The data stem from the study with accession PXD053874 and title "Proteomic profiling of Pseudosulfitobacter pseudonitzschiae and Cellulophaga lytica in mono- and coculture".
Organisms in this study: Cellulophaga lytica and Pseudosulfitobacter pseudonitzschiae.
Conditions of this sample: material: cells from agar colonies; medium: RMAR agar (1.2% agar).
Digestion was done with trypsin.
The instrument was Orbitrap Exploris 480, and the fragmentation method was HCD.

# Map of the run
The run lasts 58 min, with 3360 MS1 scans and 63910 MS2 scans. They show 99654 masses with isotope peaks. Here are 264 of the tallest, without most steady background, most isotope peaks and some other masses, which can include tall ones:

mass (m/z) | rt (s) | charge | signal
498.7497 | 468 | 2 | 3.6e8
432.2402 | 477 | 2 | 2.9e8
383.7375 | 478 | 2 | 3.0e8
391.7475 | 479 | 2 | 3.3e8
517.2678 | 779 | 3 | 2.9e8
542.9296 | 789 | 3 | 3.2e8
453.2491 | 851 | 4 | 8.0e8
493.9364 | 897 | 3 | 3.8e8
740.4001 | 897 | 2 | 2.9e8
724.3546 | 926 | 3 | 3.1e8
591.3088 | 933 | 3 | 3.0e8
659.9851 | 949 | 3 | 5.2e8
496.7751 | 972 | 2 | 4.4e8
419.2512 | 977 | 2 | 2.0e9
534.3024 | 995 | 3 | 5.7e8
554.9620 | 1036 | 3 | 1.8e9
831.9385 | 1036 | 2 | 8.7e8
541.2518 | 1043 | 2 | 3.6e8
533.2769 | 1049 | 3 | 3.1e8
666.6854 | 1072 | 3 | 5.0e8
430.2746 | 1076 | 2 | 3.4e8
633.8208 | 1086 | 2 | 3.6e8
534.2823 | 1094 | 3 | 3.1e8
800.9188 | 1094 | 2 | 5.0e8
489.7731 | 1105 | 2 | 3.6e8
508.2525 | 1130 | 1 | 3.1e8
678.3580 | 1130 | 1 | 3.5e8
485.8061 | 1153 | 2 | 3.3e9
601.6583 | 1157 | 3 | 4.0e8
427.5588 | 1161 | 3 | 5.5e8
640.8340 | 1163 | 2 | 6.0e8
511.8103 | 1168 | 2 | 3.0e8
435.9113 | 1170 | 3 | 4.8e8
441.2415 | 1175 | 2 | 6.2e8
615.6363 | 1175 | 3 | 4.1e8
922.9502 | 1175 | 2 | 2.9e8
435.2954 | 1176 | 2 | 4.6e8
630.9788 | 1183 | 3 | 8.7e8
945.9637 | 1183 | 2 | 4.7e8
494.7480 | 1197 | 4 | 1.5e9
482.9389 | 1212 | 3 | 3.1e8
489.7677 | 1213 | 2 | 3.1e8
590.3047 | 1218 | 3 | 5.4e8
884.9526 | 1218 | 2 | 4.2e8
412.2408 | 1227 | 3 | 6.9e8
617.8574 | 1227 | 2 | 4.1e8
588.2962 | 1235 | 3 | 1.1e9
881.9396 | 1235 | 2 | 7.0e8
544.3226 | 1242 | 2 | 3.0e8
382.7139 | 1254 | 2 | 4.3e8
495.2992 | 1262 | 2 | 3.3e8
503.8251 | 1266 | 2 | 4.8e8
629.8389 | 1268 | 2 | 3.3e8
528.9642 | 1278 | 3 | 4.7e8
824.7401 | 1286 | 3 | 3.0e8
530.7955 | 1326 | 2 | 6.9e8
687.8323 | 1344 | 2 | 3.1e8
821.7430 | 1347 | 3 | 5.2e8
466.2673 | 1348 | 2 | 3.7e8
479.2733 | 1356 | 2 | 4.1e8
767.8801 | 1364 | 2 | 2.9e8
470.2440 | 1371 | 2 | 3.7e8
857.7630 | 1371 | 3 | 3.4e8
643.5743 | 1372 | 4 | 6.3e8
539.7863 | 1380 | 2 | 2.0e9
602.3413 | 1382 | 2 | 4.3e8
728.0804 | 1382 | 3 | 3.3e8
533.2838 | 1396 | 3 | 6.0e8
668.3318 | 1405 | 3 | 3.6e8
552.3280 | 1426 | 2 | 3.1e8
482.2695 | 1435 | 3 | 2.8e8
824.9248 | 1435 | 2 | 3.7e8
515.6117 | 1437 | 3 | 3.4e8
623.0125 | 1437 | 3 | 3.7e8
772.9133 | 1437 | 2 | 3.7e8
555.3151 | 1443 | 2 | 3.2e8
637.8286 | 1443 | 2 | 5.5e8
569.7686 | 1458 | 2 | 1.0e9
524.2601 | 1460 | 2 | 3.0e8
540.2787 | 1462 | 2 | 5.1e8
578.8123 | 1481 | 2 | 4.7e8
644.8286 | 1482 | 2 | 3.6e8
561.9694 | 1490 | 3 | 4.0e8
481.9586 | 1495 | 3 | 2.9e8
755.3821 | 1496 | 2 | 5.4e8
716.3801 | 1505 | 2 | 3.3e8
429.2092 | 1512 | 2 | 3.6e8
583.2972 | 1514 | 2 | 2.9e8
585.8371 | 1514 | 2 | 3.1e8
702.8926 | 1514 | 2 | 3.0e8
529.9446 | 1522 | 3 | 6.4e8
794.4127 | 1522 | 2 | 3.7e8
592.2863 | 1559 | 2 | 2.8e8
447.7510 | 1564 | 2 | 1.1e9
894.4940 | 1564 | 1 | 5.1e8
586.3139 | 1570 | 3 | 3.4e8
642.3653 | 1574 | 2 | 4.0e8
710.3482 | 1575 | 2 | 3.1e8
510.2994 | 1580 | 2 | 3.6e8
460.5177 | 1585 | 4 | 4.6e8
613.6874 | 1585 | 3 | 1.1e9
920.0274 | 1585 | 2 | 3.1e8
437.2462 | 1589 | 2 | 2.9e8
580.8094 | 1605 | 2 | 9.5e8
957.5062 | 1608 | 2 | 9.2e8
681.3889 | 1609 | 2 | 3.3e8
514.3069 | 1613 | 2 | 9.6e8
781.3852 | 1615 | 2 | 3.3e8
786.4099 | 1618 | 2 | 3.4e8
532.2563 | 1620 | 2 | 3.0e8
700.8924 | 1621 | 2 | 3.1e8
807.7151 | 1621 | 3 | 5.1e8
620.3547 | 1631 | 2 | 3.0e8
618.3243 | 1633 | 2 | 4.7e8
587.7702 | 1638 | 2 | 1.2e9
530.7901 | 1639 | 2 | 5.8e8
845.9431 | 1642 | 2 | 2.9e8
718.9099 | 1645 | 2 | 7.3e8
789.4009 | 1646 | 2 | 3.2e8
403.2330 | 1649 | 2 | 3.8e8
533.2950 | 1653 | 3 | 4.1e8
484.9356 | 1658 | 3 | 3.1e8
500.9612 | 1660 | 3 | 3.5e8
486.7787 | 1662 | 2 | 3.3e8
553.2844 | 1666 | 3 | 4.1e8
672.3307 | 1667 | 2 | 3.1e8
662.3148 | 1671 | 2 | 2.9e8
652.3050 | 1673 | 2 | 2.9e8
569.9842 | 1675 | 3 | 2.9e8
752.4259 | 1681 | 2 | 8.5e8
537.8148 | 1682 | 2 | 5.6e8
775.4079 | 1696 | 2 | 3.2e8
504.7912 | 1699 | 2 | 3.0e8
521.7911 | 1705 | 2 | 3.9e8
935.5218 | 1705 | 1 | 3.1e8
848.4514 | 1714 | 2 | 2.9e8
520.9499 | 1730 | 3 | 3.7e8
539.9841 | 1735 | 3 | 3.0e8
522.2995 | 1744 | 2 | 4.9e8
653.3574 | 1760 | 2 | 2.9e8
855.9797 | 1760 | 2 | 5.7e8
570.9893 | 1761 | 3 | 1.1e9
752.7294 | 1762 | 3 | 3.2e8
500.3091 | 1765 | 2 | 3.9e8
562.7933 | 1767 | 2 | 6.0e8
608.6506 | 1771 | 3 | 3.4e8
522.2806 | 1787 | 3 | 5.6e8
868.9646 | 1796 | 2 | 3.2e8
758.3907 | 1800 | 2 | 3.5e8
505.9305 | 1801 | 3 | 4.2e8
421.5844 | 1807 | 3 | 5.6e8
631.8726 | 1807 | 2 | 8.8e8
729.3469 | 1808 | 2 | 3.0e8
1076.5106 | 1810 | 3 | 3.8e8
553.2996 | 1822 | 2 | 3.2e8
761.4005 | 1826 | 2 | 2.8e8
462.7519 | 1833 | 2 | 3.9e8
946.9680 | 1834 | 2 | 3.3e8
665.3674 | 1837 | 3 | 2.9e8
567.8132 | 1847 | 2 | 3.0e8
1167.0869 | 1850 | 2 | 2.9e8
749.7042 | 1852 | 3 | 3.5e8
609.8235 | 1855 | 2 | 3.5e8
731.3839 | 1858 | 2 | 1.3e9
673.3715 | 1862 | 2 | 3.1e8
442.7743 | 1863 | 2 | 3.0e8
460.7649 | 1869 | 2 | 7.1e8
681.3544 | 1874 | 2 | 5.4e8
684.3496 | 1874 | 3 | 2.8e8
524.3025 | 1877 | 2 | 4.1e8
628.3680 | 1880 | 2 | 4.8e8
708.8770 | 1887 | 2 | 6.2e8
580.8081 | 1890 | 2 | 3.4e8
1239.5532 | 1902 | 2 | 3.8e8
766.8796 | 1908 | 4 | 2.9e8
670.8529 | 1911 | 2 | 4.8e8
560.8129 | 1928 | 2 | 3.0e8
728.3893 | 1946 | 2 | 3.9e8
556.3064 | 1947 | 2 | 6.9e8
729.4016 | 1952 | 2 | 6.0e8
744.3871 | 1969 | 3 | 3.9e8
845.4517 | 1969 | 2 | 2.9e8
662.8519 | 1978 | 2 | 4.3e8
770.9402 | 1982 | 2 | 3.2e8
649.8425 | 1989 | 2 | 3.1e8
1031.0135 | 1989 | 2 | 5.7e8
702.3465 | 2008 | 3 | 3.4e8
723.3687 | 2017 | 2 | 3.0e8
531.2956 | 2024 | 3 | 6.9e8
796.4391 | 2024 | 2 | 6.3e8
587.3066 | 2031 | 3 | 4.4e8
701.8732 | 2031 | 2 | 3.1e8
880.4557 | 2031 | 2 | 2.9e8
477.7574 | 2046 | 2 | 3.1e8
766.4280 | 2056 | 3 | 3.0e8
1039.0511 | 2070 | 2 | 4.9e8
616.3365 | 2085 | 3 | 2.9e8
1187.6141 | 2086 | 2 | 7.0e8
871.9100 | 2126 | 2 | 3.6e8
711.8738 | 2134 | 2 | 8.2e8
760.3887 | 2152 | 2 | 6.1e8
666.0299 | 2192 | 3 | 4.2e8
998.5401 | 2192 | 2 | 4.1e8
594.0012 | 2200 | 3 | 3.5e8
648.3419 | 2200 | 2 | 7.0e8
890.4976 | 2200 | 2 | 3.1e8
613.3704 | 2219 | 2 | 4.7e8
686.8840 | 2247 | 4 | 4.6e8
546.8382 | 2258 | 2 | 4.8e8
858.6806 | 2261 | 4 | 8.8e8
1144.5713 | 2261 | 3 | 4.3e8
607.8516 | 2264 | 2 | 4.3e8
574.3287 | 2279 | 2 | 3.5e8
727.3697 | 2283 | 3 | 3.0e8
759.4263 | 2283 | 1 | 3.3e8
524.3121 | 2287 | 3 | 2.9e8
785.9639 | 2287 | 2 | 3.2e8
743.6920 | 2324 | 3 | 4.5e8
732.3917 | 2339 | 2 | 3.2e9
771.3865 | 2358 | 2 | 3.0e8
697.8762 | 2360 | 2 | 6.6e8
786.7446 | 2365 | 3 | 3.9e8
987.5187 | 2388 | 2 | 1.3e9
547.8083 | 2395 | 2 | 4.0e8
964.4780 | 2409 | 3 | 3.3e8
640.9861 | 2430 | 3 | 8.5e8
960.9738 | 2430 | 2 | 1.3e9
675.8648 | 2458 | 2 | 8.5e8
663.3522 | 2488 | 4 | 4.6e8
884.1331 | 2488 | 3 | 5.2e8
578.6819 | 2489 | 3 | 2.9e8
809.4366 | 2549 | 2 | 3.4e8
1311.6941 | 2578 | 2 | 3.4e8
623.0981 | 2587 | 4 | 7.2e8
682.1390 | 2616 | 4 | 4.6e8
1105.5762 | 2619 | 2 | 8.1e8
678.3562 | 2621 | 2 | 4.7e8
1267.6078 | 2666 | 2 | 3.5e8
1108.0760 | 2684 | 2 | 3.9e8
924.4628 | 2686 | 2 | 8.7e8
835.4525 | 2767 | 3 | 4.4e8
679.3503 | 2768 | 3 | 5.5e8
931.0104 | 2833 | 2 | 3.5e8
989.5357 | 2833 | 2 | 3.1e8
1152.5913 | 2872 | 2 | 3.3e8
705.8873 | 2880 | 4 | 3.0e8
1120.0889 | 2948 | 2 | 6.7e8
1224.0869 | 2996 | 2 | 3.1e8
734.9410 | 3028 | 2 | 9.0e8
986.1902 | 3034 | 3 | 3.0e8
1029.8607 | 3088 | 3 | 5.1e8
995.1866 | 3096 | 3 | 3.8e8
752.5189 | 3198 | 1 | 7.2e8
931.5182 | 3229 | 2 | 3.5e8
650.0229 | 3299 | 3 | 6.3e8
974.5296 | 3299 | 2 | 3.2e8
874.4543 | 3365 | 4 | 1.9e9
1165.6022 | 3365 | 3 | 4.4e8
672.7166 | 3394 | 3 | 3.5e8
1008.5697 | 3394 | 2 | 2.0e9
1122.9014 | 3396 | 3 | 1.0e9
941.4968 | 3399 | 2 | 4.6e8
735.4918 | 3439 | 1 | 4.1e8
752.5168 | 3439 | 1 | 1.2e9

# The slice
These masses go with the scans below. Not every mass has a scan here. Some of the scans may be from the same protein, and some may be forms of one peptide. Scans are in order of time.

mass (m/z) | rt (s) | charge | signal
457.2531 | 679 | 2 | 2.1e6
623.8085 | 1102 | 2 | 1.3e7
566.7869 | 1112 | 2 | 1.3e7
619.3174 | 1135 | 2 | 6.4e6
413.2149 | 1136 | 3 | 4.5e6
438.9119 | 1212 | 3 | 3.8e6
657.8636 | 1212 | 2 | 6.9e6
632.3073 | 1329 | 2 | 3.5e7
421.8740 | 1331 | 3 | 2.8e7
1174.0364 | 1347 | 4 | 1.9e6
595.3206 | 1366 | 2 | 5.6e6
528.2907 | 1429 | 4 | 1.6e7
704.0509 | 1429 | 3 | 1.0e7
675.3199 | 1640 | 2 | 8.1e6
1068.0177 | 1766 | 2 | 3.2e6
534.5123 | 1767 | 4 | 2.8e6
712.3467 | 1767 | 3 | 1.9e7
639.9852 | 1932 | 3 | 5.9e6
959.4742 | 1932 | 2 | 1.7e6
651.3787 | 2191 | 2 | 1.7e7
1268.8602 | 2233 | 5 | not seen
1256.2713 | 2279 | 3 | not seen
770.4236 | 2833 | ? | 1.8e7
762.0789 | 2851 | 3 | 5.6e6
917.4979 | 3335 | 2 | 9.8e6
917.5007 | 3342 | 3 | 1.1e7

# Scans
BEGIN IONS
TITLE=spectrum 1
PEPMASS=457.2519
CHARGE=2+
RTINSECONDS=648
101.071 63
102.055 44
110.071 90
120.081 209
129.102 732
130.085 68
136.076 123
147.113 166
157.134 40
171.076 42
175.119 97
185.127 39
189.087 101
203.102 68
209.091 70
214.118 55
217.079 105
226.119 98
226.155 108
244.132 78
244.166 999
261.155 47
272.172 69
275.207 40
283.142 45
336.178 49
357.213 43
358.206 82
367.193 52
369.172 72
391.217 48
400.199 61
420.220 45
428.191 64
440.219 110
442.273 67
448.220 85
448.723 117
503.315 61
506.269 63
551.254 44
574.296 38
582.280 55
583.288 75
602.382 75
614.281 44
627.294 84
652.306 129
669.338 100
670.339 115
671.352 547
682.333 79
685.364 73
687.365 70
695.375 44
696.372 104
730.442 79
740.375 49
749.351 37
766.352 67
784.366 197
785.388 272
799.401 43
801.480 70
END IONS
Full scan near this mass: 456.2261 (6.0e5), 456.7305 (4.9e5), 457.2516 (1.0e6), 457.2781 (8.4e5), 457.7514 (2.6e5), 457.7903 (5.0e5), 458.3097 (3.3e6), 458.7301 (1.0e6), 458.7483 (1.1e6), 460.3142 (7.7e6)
Explained peaks: 147.113 = y_1 +K | 244.166 = y_2 +P | 574.296 = y_5 +GSW | 671.352 = y_6 +P | 336.178 = y_6^2 | 785.388 = y_7 +N | 670.339 = b_6 | 129.102 = y_1-H2O | 130.085 = y_1-NH3 | 226.155 = y_2-H2O | 226.119 = b_2-NH3 | 428.191 = int PGSW
Ranking: {"KNPGSWPK": "90%"}

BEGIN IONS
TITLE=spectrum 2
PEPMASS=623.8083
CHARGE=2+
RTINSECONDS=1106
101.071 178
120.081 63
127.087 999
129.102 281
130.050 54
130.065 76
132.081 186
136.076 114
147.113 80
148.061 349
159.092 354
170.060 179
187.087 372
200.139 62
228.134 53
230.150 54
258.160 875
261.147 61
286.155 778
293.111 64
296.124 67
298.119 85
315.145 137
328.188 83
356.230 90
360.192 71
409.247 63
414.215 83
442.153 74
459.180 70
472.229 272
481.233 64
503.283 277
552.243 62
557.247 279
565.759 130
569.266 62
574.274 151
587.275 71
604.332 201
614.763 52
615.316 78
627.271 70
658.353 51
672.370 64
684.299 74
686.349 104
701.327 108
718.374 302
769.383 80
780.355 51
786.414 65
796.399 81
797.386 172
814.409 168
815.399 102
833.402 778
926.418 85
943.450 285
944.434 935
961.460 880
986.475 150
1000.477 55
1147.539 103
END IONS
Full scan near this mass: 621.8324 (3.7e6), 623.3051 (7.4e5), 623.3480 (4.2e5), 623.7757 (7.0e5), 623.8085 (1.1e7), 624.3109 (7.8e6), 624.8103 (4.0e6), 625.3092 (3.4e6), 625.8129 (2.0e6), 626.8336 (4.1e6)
Explained peaks: 148.061 = y_1 +E | 261.147 = y_2 +I | 503.283 = y_5 +KGG | 604.332 = y_6 +T | 718.374 = y_7 +N | 833.402 = y_8 +D | 961.460 = y_9 +Q | 481.233 = y_9^2 | 1147.539 = y_10 +W | 574.274 = y_10^2 | 286.155 = b_2 +VW | 414.215 = b_3 +Q | 986.475 = b_9 | 130.050 = y_1-H2O | 943.450 = y_9-H2O | 944.434 = y_9-NH3 | 472.229 = y_9-H2O^2 | 565.759 = y_10-NH3^2 | 258.160 = a_2 | 228.134 = int GGI | 230.150 = int TK | 315.145 = int WQ | 356.230 = int KGGI | 101.071 = Imm-Q | 159.092 = Imm-W
Ranking: {"VWQDNTKGGIE": "99%"}

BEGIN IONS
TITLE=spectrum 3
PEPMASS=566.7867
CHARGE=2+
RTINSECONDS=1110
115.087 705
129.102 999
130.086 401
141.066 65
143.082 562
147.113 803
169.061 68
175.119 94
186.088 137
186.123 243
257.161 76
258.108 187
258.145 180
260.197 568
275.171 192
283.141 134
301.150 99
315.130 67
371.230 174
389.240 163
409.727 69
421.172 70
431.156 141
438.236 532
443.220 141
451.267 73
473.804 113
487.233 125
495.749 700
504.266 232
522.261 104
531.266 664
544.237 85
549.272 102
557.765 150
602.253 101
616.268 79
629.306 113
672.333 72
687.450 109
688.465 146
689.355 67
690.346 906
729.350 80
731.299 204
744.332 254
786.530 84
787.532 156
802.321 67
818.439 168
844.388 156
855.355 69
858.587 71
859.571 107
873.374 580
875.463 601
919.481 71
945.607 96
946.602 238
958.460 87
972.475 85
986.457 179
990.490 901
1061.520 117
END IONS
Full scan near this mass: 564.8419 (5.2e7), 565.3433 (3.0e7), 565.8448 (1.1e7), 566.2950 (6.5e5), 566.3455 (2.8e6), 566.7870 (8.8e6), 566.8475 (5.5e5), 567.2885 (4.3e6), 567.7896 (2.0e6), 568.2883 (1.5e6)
Explained peaks: 147.113 = y_1 +K | 260.197 = y_2 +L | 389.240 = y_3 +E | 504.266 = y_4 +D | 690.346 = y_5 +W | 818.439 = y_6 +K | 409.727 = y_6^2 | 875.463 = y_7 +G | 438.236 = y_7^2 | 990.490 = y_8 +D | 495.749 = y_8^2 | 1061.520 = y_9 +A | 531.266 = y_9^2 | 143.082 = b_2 +AA | 258.108 = b_3 +D | 315.130 = b_4 +G | 443.220 = b_5 +K | 629.306 = b_6 +W | 744.332 = b_7 +D | 873.374 = b_8 +E | 986.457 = b_9 +L | 129.102 = y_1-H2O | 130.086 = y_1-NH3 | 371.230 = y_3-H2O | 672.333 = y_5-H2O | 972.475 = y_8-H2O | 522.261 = y_9-H2O^2 | 115.087 = a_2 | 958.460 = a_9 | 186.123 = int GK | 301.150 = int DGK | 431.156 = int WDE | 487.233 = int DGKW | 544.237 = int WDEL
Ranking: {"AADGKWDELK": "99%"}

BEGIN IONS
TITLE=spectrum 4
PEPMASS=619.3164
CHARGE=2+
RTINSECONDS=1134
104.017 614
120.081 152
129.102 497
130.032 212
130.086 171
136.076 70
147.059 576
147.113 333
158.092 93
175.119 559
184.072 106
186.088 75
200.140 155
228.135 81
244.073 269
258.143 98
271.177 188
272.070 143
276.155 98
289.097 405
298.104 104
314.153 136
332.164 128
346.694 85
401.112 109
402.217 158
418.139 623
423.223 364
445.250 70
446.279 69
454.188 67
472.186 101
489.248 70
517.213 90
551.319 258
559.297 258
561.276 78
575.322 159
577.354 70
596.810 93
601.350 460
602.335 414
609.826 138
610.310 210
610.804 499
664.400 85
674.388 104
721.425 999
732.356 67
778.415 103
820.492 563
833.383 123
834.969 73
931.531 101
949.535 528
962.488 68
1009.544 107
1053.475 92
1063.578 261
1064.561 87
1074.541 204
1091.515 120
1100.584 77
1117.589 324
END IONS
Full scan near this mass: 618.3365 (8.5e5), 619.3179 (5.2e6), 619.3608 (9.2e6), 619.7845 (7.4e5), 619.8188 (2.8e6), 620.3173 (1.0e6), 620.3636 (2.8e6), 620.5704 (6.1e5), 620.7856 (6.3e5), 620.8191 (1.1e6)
Explained peaks: 147.113 = y_1 +K | 276.155 = y_2 +E | 423.223 = y_3 +F | 551.319 = y_4 +K | 664.400 = y_5 +L | 721.425 = y_6 +G | 820.492 = y_7 +V | 949.535 = y_8 +E | 1063.578 = y_9 +N | 289.097 = b_2 +C[+71.0371]N | 418.139 = b_3 +E | 517.213 = b_4 +V | 1091.515 = b_9 | 129.102 = y_1-H2O | 130.086 = y_1-NH3 | 258.143 = y_2-H2O | 931.531 = y_8-H2O | 272.070 = b_2-NH3 | 401.112 = b_3-NH3 | 147.059 = a_1 | 610.310 = precursor-H2O^2 | 610.804 = precursor-NH3^2 | 446.279 = int GLKF | 120.081 = Imm-F
Ranking: {"C[+71.0371]NEVGLKFEK": "90%"}

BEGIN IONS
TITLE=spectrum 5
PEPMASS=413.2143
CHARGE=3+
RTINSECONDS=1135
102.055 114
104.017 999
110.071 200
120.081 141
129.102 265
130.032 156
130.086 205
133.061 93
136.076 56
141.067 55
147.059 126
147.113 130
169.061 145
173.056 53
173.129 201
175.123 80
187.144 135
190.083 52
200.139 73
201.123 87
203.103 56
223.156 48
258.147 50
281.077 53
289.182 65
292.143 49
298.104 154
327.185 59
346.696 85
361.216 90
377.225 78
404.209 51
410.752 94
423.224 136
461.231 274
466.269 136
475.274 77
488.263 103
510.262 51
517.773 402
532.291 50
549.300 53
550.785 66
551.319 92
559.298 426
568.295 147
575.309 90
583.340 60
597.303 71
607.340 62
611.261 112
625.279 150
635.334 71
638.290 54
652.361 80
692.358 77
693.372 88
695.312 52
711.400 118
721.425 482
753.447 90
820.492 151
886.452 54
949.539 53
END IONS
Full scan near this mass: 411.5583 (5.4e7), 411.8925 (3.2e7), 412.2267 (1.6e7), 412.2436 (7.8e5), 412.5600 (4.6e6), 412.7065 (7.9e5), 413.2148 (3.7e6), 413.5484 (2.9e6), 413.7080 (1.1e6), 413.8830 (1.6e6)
The same neutral mass as scan 4, at another charge and at about the same time. Recurring here: scan 4's y_1, y_3, y_4, y_6, y_7 and y_8.
Explained peaks: 147.113 = y_1 +K | 423.224 = y_3 +FE | 551.319 = y_4 +K | 721.425 = y_6 +GL | 361.216 = y_6^2 | 820.492 = y_7 +V | 410.752 = y_7^2 | 949.539 = y_8 +E | 475.274 = y_8^2 | 532.291 = y_9^2 +N | 129.102 = y_1-H2O | 130.086 = y_1-NH3 | 258.147 = y_2-H2O | 466.269 = y_8-H2O^2 | 147.059 = a_1 | 102.055 = Imm-E | 120.081 = Imm-F
Ranking: {"C[+71.0371]NEVGLKFEK": "90%"}

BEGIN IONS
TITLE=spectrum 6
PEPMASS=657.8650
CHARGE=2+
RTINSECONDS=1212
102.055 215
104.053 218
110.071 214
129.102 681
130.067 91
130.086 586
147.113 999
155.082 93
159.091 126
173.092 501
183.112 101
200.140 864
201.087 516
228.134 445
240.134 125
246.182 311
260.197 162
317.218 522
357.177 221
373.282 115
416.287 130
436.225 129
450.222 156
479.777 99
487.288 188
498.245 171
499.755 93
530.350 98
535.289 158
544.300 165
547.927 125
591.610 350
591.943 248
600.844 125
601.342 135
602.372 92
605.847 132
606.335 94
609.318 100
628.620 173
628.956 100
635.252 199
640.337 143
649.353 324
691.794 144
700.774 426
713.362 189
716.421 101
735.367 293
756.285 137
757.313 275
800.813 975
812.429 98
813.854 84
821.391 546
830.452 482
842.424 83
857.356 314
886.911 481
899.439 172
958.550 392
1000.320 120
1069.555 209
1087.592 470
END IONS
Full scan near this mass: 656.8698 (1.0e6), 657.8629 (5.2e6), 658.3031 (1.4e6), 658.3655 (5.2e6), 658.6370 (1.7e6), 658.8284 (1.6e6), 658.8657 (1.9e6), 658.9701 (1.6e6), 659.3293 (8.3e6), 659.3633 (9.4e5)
Explained peaks: 147.113 = y_1 +K | 246.182 = y_2 +V | 317.218 = y_3 +A | 416.287 = y_4 +V | 602.372 = y_5 +W | 830.452 = y_7 +NN | 958.550 = y_8 +K | 479.777 = y_8^2 | 1087.592 = y_9 +E | 544.300 = y_9^2 | 600.844 = y_10^2 +L | 228.134 = b_2 +NL | 357.177 = b_3 +E | 713.362 = b_6 +KNN | 899.439 = b_7 +W | 450.222 = b_7^2 | 499.755 = b_8^2 +V | 1069.555 = b_9 +A | 129.102 = y_1-H2O | 130.086 = y_1-NH3 | 535.289 = y_9-H2O^2 | 200.140 = a_2 | 649.353 = precursor-NH3^2 | 102.055 = Imm-E | 159.091 = Imm-W | 601.342 = y_10^2 iso1
Ranking: {"NLEKNNWVAVK": "99%"}

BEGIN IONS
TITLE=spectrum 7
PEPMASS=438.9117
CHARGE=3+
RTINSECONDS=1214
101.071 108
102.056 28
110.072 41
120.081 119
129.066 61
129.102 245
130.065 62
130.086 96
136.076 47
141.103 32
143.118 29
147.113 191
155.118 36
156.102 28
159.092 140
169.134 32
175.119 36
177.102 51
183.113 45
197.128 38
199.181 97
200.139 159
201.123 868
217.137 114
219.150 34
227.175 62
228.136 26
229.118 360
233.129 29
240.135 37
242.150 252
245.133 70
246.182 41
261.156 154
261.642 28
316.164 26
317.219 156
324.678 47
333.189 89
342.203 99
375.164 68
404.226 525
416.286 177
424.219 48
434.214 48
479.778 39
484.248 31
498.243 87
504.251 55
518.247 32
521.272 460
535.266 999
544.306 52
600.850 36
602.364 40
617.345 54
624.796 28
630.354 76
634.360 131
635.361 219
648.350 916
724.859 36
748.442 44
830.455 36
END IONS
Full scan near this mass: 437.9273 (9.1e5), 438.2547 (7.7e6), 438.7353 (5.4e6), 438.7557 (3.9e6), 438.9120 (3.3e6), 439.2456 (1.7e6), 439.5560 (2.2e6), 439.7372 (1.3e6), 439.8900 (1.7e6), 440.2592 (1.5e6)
The same neutral mass as scan 6, at another charge and at about the same time. Shared peaks include that scan's y_2, y_3, y_4, y_5, y_7, y_8^2, y_9^2 and y_10^2.
Explained peaks: 147.113 = y_1 +K | 246.182 = y_2 +V | 317.219 = y_3 +A | 416.286 = y_4 +V | 602.364 = y_5 +W | 830.455 = y_7 +NN | 479.778 = y_8^2 +K | 544.306 = y_9^2 +E | 600.850 = y_10^2 +L | 228.136 = b_2 +NL | 535.266 = b_9^2 | 129.102 = y_1-H2O | 130.086 = y_1-NH3 | 200.139 = a_2 | 102.056 = Imm-E | 159.092 = Imm-W
Ranking: {"NLEKNNWVAVK": "99%"}
Probable second peptide in the scan: GAILPYNK, 2+, precursor 438.25. Ions: 129.066 = b_2 | 242.150 = b_3 | 261.156 = y_2 | 424.219 = y_3 | 521.272 = y_4 | 634.360 = y_5

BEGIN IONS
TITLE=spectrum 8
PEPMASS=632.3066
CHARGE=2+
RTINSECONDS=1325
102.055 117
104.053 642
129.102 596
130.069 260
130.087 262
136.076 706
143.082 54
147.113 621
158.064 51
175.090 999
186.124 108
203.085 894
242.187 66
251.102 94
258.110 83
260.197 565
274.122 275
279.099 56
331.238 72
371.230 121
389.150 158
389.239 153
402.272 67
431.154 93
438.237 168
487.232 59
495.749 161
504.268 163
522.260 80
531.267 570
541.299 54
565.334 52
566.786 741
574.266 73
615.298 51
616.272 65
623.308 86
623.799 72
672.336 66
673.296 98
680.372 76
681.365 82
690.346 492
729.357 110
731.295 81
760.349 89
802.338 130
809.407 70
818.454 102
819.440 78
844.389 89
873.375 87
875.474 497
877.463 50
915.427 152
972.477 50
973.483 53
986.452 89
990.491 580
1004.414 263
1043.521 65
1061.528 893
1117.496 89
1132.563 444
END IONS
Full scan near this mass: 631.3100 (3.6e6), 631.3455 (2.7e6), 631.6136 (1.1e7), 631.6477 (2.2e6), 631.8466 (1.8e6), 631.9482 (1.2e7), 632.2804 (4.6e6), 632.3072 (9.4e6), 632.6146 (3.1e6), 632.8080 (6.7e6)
Against scan 3, this peptide measures about 131.04 Da heavier. Shared peaks include that scan's y_3, y_4, y_5, y_7^2, y_8, y_8^2, y_9 and y_9^2. Shifted by that mass: scan 3's b_2 to 274.122 (b_3 here), b_3 to 389.150 (b_4 here), b_5 to 574.266 (b_6 here), b_6 to 760.349 (b_7 here), b_8 to 1004.414 (b_9 here).
Explained peaks: 147.113 = y_1 +K | 260.197 = y_2 +L | 389.239 = y_3 +E | 504.268 = y_4 +D | 690.346 = y_5 +W | 438.237 = y_7^2 +GK | 990.491 = y_8 +D | 495.749 = y_8^2 | 1061.528 = y_9 +A | 531.267 = y_9^2 | 1132.563 = y_10 +A | 566.786 = y_10^2 | 203.085 = b_2 +MA | 274.122 = b_3 +A | 389.150 = b_4 +D | 574.266 = b_6 +GK | 760.349 = b_7 +W | 1004.414 = b_9 +DE | 1117.496 = b_10 +L | 129.102 = y_1-H2O | 130.087 = y_1-NH3 | 242.187 = y_2-H2O | 371.230 = y_3-H2O | 672.336 = y_5-H2O | 972.477 = y_8-H2O | 1043.521 = y_9-H2O | 522.260 = y_9-H2O^2 | 175.090 = a_2 | 623.799 = precursor-NH3^2 | 143.082 = int AA | 186.124 = int GK | 258.110 = int AAD | 431.154 = int WDE | 487.232 = int DGKW | 102.055 = Imm-E | 104.053 = Imm-M | 973.483 = y_8-H2O iso1
Ranking: {"MAADGKWDELK": "99%"}

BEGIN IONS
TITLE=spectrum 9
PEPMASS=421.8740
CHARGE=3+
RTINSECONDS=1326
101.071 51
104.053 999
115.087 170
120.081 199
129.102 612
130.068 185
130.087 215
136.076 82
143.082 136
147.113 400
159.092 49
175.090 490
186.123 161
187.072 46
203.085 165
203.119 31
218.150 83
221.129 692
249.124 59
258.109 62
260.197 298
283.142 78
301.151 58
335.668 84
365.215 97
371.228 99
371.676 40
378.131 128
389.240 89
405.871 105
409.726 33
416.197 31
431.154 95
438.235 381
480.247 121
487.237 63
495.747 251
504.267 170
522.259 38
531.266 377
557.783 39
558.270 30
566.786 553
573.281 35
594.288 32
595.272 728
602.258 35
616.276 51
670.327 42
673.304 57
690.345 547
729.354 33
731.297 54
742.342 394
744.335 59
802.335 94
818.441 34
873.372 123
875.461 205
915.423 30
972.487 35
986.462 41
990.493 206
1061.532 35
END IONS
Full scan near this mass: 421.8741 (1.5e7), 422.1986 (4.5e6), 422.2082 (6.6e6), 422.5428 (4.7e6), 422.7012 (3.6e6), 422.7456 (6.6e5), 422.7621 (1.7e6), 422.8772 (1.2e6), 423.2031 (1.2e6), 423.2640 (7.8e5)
Same neutral mass as scan 8, in a different charge state and at about the same time. Shared peaks include scan 8's y_4, y_5, y_7^2, y_8, y_8^2, y_9, y_9^2 and y_10^2.
Explained peaks: 147.113 = y_1 +K | 260.197 = y_2 +L | 389.240 = y_3 +E | 504.267 = y_4 +D | 690.345 = y_5 +W | 818.441 = y_6 +K | 409.726 = y_6^2 | 875.461 = y_7 +G | 438.235 = y_7^2 | 990.493 = y_8 +D | 495.747 = y_8^2 | 1061.532 = y_9 +A | 531.266 = y_9^2 | 566.786 = y_10^2 +A | 203.085 = b_2 +MA | 129.102 = y_1-H2O | 130.087 = y_1-NH3 | 371.228 = y_3-H2O | 487.237 = y_4-NH3 | 972.487 = y_8-H2O | 522.259 = y_9-H2O^2 | 557.783 = y_10-H2O^2 | 558.270 = y_10-NH3^2 | 175.090 = a_2 | 416.197 = precursor-NH3^3 | 115.087 = int AA-CO | 143.082 = int AA | 186.123 = int GK | 187.072 = int AD | 258.109 = int AAD | 301.151 = int DGK | 431.154 = int WDE | 104.053 = Imm-M | 159.092 = Imm-W
Ranking: {"MAADGKWDELK": "99%"}
Probable second peptide in the scan: TFDDFAK, 2+, precursor 422.20. Ions: 218.150 = y_2 | 249.124 = b_2 | 365.215 = y_3 | 480.247 = y_4 | 595.272 = y_5 | 742.342 = y_6

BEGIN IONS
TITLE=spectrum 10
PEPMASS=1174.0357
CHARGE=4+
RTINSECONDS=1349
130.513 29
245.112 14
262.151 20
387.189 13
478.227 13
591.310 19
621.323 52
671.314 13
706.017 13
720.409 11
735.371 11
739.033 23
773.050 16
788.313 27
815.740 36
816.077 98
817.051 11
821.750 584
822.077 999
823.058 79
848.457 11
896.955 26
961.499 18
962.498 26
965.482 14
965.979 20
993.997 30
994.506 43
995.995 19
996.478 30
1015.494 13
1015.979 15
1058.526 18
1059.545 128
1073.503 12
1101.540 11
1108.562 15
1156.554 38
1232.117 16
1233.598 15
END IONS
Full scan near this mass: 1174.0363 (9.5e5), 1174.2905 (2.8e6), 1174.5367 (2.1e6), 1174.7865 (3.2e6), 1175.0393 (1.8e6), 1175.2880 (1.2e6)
Explained peaks: none made
Ranking: no peptide assigned

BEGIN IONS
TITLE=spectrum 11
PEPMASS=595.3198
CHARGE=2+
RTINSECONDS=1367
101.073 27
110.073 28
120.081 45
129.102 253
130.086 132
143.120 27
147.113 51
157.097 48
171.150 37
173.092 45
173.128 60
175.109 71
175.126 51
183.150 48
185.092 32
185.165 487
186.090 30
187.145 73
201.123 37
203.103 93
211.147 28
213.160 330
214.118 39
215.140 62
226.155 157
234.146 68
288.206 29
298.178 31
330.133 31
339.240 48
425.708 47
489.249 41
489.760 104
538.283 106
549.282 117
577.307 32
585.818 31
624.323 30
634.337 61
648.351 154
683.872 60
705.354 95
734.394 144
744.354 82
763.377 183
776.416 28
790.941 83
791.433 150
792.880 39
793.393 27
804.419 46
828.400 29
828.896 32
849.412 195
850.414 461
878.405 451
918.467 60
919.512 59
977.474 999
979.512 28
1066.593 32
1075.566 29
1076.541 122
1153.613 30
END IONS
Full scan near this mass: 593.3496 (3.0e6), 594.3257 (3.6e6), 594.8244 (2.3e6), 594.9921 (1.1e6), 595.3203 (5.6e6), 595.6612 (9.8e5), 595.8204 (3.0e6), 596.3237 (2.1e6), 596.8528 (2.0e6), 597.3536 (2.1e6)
Explained peaks: 549.282 = y_4 | 648.351 = y_5 +V | 763.377 = y_6 +D | 878.405 = y_7 +D | 977.474 = y_8 +V | 1076.541 = y_9 +V | 213.160 = b_2 +IV | 185.165 = a_2 | 173.128 = int TV-CO | 201.123 = int TV
Ranking: {"IVVDDVC[+71.0371]TVR": "90%"}

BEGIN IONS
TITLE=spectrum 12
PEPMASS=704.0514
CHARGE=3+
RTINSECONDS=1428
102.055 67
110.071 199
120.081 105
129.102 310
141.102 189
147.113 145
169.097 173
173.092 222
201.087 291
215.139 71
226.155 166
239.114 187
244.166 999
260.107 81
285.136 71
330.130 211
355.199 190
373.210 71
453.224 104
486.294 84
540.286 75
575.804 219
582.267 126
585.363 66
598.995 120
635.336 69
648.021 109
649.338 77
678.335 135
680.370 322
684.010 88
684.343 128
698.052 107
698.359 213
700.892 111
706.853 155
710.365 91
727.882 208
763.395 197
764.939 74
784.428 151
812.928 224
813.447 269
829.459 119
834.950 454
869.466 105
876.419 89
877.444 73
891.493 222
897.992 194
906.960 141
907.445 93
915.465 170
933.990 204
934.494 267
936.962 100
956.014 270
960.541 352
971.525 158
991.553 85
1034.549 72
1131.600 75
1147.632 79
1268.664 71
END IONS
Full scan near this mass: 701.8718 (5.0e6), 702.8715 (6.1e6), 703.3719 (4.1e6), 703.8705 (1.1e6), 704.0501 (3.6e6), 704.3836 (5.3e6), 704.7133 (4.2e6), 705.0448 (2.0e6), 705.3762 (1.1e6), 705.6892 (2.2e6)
Explained peaks: 147.113 = y_1 +K | 244.166 = y_2 +P | 373.210 = y_3 +E | 486.294 = y_4 +I | 585.363 = y_5 +V | 960.541 = y_8 +FDI | 700.892 = y_12^2 | 764.939 = y_13^2 +K | 829.459 = y_14^2 +E | 897.992 = y_15^2 +H | 598.995 = y_15^3 | 971.525 = y_16^2 +F | 648.021 = y_16^3 | 680.370 = y_17^3 +P | 169.097 = b_2 +AP | 453.224 = b_4 +FH | 582.267 = b_5 +E | 710.365 = b_6 +K | 575.804 = b_10^2 | 649.338 = b_11^2 +F | 706.853 = b_12^2 +D | 763.395 = b_13^2 +I | 812.928 = b_14^2 +V | 869.466 = b_15^2 +I | 933.990 = b_16^2 +E | 129.102 = y_1-H2O | 226.155 = y_2-H2O | 355.199 = y_3-H2O | 141.102 = a_2 | 698.052 = precursor-H2O^3 | 285.136 = int FH | 102.055 = Imm-E | 110.071 = Imm-H | 120.081 = Imm-F | 934.494 = b_16^2 iso1
Ranking: {"APFHEKPNTKFDIVIEPK": "99%"}

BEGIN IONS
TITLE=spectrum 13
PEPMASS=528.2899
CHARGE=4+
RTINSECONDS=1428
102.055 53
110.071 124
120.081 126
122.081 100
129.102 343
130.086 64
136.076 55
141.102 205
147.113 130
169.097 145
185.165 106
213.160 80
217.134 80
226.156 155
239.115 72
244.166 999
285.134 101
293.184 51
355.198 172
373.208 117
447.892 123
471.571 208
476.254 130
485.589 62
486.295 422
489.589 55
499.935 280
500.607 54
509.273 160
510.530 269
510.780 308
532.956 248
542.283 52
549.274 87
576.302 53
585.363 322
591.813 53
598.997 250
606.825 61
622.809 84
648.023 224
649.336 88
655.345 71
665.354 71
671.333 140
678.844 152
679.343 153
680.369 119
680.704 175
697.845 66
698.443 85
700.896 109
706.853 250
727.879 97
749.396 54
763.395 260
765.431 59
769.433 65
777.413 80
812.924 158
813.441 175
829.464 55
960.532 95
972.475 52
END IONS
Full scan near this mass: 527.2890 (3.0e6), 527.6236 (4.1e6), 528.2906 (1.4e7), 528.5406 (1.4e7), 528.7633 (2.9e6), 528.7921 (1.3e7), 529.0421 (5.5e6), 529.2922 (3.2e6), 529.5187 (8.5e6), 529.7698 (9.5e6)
The same neutral mass as scan 12, in a different charge state and at about the same time. Shared peaks include scan 12's y_4, y_5, y_8, y_12^2, y_14^2, y_15^3, y_16^3 and y_17^3.
Explained peaks: 147.113 = y_1 +K | 244.166 = y_2 +P | 373.208 = y_3 +E | 486.295 = y_4 +I | 585.363 = y_5 +V | 293.184 = y_5^2 | 698.443 = y_6 +I | 960.532 = y_8 +FD | 700.896 = y_12^2 | 829.464 = y_14^2 +EK | 598.997 = y_15^3 +H | 648.023 = y_16^3 +F | 680.369 = y_17^3 +P | 510.530 = y_17^4 | 169.097 = b_2 +AP | 649.336 = b_11^2 | 706.853 = b_12^2 +D | 471.571 = b_12^3 | 763.395 = b_13^2 +I | 509.273 = b_13^3 | 812.924 = b_14^2 +V | 542.283 = b_14^3 | 655.345 = b_17^3 +IEP | 129.102 = y_1-H2O | 130.086 = y_1-NH3 | 226.156 = y_2-H2O | 355.198 = y_3-H2O | 697.845 = b_12-H2O^2 | 141.102 = a_2 | 185.165 = int IV-CO | 213.160 = int IV | 285.134 = int FH | 102.055 = Imm-E | 110.071 = Imm-H | 120.081 = Imm-F | 510.780 = y_17^4 iso1 | 680.704 = y_17^3 iso1
Ranking: {"APFHEKPNTKFDIVIEPK": "99%"}

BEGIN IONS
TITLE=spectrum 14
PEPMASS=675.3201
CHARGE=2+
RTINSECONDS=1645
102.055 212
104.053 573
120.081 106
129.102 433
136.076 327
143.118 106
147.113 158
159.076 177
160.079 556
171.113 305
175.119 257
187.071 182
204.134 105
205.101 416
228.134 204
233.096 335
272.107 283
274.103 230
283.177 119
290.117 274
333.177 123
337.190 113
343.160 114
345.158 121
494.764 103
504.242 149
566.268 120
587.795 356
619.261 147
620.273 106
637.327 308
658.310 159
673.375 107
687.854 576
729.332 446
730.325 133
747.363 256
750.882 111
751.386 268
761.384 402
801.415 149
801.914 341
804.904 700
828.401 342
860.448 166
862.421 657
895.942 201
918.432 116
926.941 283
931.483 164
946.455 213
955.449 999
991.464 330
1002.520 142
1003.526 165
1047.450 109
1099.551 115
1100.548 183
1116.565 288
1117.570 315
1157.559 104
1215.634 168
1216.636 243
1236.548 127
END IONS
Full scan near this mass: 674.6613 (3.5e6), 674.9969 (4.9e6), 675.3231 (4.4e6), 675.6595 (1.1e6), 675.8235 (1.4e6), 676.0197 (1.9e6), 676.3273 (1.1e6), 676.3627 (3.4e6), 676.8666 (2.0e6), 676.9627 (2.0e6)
Explained peaks: 175.119 = y_1 +R | 566.268 = y_4 +YNN | 729.332 = y_5 +Y | 828.401 = y_6 +V | 991.464 = y_7 +Y | 1236.548 = y_10 +GGM | 171.113 = b_2 +LG | 228.134 = b_3 +G | 143.118 = a_2 | 104.053 = Imm-M | 136.076 = Imm-Y
Ranking: {"LGGMYVYYNNR": "99%"}

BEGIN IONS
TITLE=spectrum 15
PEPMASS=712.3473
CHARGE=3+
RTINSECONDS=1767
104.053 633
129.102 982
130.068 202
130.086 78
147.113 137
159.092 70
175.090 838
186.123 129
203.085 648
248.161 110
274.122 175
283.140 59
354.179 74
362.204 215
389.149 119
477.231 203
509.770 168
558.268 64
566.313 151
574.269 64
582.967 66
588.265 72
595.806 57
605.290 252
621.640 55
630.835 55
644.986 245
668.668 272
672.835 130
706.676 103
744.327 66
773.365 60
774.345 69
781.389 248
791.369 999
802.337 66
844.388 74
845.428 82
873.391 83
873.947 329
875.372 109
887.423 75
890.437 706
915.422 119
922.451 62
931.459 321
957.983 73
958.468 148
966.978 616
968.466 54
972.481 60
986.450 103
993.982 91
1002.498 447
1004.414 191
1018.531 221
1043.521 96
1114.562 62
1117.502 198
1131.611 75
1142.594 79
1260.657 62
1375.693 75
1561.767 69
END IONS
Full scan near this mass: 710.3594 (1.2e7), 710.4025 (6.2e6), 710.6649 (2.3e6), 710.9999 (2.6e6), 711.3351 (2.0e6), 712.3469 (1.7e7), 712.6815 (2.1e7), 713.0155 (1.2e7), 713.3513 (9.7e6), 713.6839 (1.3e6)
Compared with scan 9, the neutral mass is about 871.42 Da heavier. Recurring here: that scan's b_2 and y_1. Moved by the same mass, divided by the ion's charge: that scan's y_2 to 1131.611 (y_9 here), y_3 to 1260.657 (y_10 here), y_4 to 1375.693 (y_11 here), y_5 to 1561.767 (y_12 here), y_6^2 to 845.428 (y_13^2 here).
Explained peaks: 147.113 = y_1 +K | 248.161 = y_2 +T | 362.204 = y_3 +N | 477.231 = y_4 +D | 605.290 = y_5 +Q | 791.369 = y_6 +W | 890.437 = y_7 +V | 1018.531 = y_8 +K | 509.770 = y_8^2 | 1131.611 = y_9 +L | 566.313 = y_9^2 | 1260.657 = y_10 +E | 630.835 = y_10^2 | 1375.693 = y_11 +D | 1561.767 = y_12 +W | 781.389 = y_12^2 | 845.428 = y_13^2 +K | 873.947 = y_14^2 +G | 931.459 = y_15^2 +D | 966.978 = y_16^2 +A | 644.986 = y_16^3 | 1002.498 = y_17^2 +A | 668.668 = y_17^3 | 203.085 = b_2 +MA | 274.122 = b_3 +A | 389.149 = b_4 +D | 574.269 = b_6 +GK | 875.372 = b_8 +WD | 1004.414 = b_9 +E | 1117.502 = b_10 +L | 672.835 = b_12^2 +KV | 887.423 = b_15^2 +WQD | 129.102 = y_1-H2O | 130.086 = y_1-NH3 | 588.265 = y_5-NH3 | 773.365 = y_6-H2O | 774.345 = y_6-NH3 | 922.451 = y_15-H2O^2 | 958.468 = y_16-NH3^2 | 993.982 = y_17-NH3^2 | 986.450 = b_17-NH3^2 | 175.090 = a_2 | 706.676 = precursor-NH3^3 | 186.123 = int GK | 104.053 = Imm-M | 159.092 = Imm-W
Ranking: {"MAADGKWDELKVWQDNTK": "99%"}

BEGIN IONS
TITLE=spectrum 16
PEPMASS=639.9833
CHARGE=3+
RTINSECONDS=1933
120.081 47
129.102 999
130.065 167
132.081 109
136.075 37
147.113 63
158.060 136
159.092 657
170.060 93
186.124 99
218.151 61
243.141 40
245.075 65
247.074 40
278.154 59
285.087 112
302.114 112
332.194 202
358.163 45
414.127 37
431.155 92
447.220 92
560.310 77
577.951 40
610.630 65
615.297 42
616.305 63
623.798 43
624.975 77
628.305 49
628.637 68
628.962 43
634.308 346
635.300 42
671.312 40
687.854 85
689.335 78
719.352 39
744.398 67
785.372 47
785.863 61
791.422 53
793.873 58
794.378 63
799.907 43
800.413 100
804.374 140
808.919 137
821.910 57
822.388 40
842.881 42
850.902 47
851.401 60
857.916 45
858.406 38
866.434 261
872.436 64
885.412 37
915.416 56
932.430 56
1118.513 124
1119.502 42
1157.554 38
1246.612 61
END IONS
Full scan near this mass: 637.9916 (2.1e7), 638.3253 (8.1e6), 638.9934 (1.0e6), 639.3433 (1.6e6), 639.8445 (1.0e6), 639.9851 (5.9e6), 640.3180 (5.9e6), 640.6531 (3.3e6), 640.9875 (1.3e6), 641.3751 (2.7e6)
Explained peaks: 1246.612 = y_11 | 687.854 = y_12^2 +K | 744.398 = y_13^2 +L | 808.919 = y_14^2 +E | 866.434 = y_15^2 +D | 302.114 = b_2 +WD | 431.155 = b_3 +E | 243.141 = y_5-H2O^2 | 615.297 = y_11-NH3^2 | 799.907 = y_14-H2O^2 | 800.413 = y_14-NH3^2 | 857.916 = y_15-NH3^2 | 634.308 = precursor-NH3^3 | 358.163 = int DEL | 159.092 = Imm-W
Ranking: {"WDELKVWQDNTKGGIE": "85%"}

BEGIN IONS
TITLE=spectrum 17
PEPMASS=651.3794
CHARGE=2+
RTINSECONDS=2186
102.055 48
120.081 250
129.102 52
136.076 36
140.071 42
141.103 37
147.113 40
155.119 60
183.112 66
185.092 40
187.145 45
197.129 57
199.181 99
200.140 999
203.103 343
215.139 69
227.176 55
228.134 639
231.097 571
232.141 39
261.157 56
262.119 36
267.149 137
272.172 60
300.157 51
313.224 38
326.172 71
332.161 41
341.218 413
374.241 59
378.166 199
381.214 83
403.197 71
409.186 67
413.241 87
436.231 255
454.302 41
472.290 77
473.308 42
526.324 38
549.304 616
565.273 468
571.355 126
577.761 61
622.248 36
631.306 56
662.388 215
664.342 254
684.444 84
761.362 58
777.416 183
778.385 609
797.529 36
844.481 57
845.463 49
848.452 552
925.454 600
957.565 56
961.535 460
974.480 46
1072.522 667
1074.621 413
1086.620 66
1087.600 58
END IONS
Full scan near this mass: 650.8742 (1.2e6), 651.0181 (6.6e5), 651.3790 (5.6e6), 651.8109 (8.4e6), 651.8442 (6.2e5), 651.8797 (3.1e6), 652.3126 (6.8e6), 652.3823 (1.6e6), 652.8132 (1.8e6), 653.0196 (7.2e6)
Explained peaks: 147.113 = y_1 +K | 381.214 = y_3 +YA | 549.304 = y_5 +PA | 662.388 = y_6 +I | 777.416 = y_7 +D | 848.452 = y_8 +A | 961.535 = y_9 +L | 1074.621 = y_10 +L | 228.134 = b_2 +NI | 341.218 = b_3 +L | 454.302 = b_4 +L | 129.102 = y_1-H2O | 200.140 = a_2 | 313.224 = a_3 | 199.181 = int IL-CO | 227.176 = int IL | 300.157 = int LAD | 326.172 = int DIP | 332.161 = int PAY | 403.197 = int PAYA | 413.241 = int LLAD | 136.076 = Imm-Y
Ranking: {"NILLADIPAYAK": "99%"}
Probable second peptide in the scan: TEFFNVEGFGR, 2+, precursor 651.81. Ions: 231.097 = b_2 | 232.141 = y_2 | 378.166 = b_3 | 436.231 = y_4 | 565.273 = y_5 | 664.342 = y_6 | 778.385 = y_7 | 925.454 = y_8 | 1072.522 = y_9

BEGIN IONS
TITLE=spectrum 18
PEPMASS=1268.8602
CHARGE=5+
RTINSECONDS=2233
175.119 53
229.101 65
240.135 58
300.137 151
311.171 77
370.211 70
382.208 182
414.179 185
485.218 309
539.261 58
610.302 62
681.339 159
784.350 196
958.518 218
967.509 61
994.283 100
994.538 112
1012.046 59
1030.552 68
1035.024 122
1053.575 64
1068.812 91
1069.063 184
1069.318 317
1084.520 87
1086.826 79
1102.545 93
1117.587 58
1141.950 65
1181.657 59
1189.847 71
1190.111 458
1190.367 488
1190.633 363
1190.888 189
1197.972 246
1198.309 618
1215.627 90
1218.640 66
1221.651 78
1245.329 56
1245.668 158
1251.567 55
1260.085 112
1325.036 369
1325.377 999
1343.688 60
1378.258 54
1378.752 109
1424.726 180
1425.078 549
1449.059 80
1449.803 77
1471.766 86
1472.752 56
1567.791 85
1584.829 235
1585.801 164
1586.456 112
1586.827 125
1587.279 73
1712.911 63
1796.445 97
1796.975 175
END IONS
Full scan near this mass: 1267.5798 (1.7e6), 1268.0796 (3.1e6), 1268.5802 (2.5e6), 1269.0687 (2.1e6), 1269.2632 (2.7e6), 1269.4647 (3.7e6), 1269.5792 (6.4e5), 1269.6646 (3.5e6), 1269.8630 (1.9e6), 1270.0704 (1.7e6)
Explained peaks: none made
Ranking: unassigned

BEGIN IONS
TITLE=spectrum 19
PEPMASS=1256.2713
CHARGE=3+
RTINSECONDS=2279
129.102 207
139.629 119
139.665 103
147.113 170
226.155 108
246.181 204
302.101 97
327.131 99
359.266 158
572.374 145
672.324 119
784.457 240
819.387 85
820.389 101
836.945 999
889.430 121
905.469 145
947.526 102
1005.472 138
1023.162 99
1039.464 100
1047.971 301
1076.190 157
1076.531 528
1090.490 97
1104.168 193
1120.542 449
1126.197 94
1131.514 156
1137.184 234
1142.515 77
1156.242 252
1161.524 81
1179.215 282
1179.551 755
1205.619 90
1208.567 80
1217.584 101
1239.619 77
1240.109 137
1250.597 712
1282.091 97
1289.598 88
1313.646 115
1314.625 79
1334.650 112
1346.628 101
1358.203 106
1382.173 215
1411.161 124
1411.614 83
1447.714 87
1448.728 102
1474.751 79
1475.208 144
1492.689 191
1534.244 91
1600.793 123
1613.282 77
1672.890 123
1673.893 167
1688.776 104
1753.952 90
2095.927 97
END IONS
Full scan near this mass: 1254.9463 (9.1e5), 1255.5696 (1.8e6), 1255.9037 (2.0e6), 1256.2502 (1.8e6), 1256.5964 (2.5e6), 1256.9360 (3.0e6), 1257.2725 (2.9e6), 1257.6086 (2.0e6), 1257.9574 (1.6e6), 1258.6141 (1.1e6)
Explained peaks: none made
Ranking: none found

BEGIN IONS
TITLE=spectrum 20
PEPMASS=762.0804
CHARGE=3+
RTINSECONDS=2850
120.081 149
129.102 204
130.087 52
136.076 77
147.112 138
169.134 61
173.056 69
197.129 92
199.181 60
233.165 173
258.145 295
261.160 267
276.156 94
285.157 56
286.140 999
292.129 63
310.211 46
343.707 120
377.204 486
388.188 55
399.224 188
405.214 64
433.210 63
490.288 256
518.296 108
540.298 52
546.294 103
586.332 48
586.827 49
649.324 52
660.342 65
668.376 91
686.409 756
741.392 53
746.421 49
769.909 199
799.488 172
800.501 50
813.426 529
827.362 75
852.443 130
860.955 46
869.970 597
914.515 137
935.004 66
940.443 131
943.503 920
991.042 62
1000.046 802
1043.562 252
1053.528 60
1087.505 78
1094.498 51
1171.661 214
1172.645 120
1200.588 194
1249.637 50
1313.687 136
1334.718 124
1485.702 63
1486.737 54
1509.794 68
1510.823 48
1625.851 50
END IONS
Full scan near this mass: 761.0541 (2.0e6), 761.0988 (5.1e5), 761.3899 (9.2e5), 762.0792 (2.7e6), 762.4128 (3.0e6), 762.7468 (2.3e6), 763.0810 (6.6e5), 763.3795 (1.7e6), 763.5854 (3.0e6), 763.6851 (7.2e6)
Explained peaks: 147.112 = y_1 +K | 276.156 = y_2 +E | 377.204 = y_3 +T | 490.288 = y_4 +I | 686.409 = y_6 +PV | 343.707 = y_6^2 | 799.488 = y_7 +I | 914.515 = y_8 +D | 1043.562 = y_9 +E | 1171.661 = y_10 +K | 586.332 = y_10^2 | 1334.718 = y_11 +Y | 741.392 = y_12^2 +F | 769.909 = y_13^2 +G | 1625.851 = y_14 +S | 813.426 = y_14^2 | 869.970 = y_15^2 +L | 943.503 = y_16^2 +F | 1000.046 = y_17^2 +L | 173.056 = b_2 +DG | 286.140 = b_3 +I | 399.224 = b_4 +L | 546.294 = b_5 +F | 746.421 = b_7 +LS | 129.102 = y_1-H2O | 130.087 = y_1-NH3 | 860.955 = y_15-H2O^2 | 991.042 = y_17-H2O^2 | 258.145 = a_3 | 518.296 = a_5 | 169.134 = int PV-CO | 197.129 = int PV | 233.165 = int LF-CO | 261.160 = int LF | 292.129 = int SGF | 310.211 = int IPV | 405.214 = int FLSG | 120.081 = Imm-F | 136.076 = Imm-Y
Ranking: {"DGILFLSGFYKEDIPVITEK": "99%"}

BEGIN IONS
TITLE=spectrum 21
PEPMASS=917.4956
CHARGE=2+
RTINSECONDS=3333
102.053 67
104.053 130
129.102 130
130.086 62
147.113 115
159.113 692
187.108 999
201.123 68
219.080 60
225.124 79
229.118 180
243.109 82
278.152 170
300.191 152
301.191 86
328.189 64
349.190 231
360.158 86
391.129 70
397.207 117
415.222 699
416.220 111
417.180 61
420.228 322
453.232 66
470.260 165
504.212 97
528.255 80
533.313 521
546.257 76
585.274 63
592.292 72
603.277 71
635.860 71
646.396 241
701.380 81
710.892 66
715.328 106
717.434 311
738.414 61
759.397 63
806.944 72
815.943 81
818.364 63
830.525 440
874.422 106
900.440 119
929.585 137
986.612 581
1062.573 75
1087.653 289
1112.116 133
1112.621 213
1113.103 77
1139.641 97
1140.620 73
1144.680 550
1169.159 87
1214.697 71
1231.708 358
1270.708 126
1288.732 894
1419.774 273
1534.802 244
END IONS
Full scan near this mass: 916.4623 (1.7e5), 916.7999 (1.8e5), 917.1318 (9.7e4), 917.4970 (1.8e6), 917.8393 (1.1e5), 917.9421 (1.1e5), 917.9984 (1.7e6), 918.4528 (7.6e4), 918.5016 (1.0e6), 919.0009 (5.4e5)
Explained peaks: 147.113 = y_1 +K | 278.152 = y_2 +M | 349.190 = y_3 +A | 420.228 = y_4 +A | 533.313 = y_5 +L | 646.396 = y_6 +I | 717.434 = y_7 +A | 830.525 = y_8 +L | 929.585 = y_9 +V | 986.612 = y_10 +G | 1087.653 = y_11 +T | 1144.680 = y_12 +G | 1231.708 = y_13 +S | 1288.732 = y_14 +G | 1419.774 = y_15 +M | 1534.802 = y_16 +D | 187.108 = b_2 +SV | 300.191 = b_3 +L | 415.222 = b_4 +D | 546.257 = b_5 +M | 603.277 = b_6 +G | 129.102 = y_1-H2O | 130.086 = y_1-NH3 | 1270.708 = y_14-H2O | 635.860 = y_14-H2O^2 | 701.380 = y_15-H2O^2 | 759.397 = y_16-NH3^2 | 397.207 = b_4-H2O | 528.255 = b_5-H2O | 585.274 = b_6-H2O | 159.113 = a_2 | 201.123 = int LD-CO | 229.118 = int LD | 328.189 = int VLD | 360.158 = int LDM | 391.129 = int DMGS | 417.180 = int LDMG | 104.053 = Imm-M
Ranking: {"SVLDMGSGTGVLAILAAMK": "99%"}

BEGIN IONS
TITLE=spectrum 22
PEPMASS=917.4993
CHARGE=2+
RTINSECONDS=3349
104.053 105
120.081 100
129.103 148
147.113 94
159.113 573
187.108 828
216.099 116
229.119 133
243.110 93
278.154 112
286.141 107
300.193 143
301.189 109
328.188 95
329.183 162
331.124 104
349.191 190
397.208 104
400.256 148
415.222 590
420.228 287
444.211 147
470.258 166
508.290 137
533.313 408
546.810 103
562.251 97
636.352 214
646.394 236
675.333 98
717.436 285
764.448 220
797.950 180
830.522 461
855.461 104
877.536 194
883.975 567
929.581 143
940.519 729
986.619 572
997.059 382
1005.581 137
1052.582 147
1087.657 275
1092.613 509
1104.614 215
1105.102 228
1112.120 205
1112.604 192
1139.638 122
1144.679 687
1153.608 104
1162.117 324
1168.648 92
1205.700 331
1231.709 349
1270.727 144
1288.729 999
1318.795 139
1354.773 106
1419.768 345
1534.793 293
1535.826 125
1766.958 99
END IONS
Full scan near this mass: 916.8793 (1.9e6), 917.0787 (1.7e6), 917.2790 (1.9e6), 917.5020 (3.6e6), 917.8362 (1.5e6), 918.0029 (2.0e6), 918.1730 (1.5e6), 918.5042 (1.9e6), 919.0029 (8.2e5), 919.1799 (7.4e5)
Same precursor as scan 21 and at about the same time. Recurring here: scan 21's y_9, y_10, y_11, y_12, y_13, y_14, y_15 and y_16.
Explained peaks: 147.113 = y_1 +K | 278.154 = y_2 +M | 349.191 = y_3 +A | 420.228 = y_4 +A | 533.313 = y_5 +L | 646.394 = y_6 +I | 717.436 = y_7 +A | 830.522 = y_8 +L | 929.581 = y_9 +V | 986.619 = y_10 +G | 1087.657 = y_11 +T | 1144.679 = y_12 +G | 1231.709 = y_13 +S | 1288.729 = y_14 +G | 1419.768 = y_15 +M | 1534.793 = y_16 +D | 187.108 = b_2 +SV | 300.193 = b_3 +L | 415.222 = b_4 +D | 129.103 = y_1-H2O | 1270.727 = y_14-H2O | 636.352 = y_14-NH3^2 | 397.208 = b_4-H2O | 159.113 = a_2 | 216.099 = int GTG | 229.119 = int LD | 328.188 = int VLD | 104.053 = Imm-M
Ranking: {"SVLDMGSGTGVLAILAAMK": "99%"}
Probable second peptide in the scan: VGTGLDSQILGDFEIISQLKQSFVR, 3+, precursor 917.50. Ions: 508.290 = y_4 | 764.448 = y_6 | 1005.581 = y_8 | 1092.613 = y_9 | 1205.700 = y_10 | 1318.795 = y_11 | 1766.958 = y_15

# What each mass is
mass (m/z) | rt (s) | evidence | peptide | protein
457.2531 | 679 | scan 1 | KNPGSWPK | rpsB
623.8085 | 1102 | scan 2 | VWQDNTKGGIE | rpsB
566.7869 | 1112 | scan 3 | AADGKWDELK | rpsB
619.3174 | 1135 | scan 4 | C[+71.0371]NEVGLKFEK | prmA
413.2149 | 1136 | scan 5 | C[+71.0371]NEVGLKFEK | prmA
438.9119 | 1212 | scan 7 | NLEKNNWVAVK | prmA
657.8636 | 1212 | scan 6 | NLEKNNWVAVK | prmA
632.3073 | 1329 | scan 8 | MAADGKWDELK | rpsB
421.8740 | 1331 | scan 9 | MAADGKWDELK | rpsB
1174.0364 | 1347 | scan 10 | not assigned | -
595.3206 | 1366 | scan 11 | IVVDDVC[+71.0371]TVR | prmA
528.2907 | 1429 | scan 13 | APFHEKPNTKFDIVIEPK | prmA
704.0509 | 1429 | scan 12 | APFHEKPNTKFDIVIEPK | prmA
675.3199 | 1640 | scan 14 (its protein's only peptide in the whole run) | LGGMYVYYNNR | Sperm nuclear basic protein PL-I (F0RAI3) (rests on one peptide)
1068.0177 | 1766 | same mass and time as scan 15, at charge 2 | MAADGKWDELKVWQDNTK | rpsB
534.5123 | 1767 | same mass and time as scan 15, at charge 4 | MAADGKWDELKVWQDNTK | rpsB
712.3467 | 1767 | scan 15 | MAADGKWDELKVWQDNTK | rpsB
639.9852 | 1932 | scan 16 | WDELKVWQDNTKGGIE | rpsB
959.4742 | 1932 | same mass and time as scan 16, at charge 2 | WDELKVWQDNTKGGIE | rpsB
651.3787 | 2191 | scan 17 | NILLADIPAYAK | prmA
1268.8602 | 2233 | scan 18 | not assigned | -
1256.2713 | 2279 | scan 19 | not assigned | -
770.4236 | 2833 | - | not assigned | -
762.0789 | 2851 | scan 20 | DGILFLSGFYKEDIPVITEK | prmA
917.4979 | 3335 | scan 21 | SVLDMGSGTGVLAILAAMK | prmA
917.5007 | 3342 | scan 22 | SVLDMGSGTGVLAILAAMK | prmA

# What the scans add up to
- Scans 1, 2, 3, 8, 9, 15 and 16: 6 peptides of Small ribosomal subunit protein uS2 (rpsB, F0RC28). These scans cover residues 308-315 and 319-340 of its 340 residues.
- Scans 4, 5, 6, 7, 11, 12, 13, 17, 20, 21 and 22: 7 peptides of Ribosomal protein L11 methyltransferase (prmA, F0RGF5). These scans cover residues 92-119, 146-164, 219-230 and 235-275 of its 278 residues.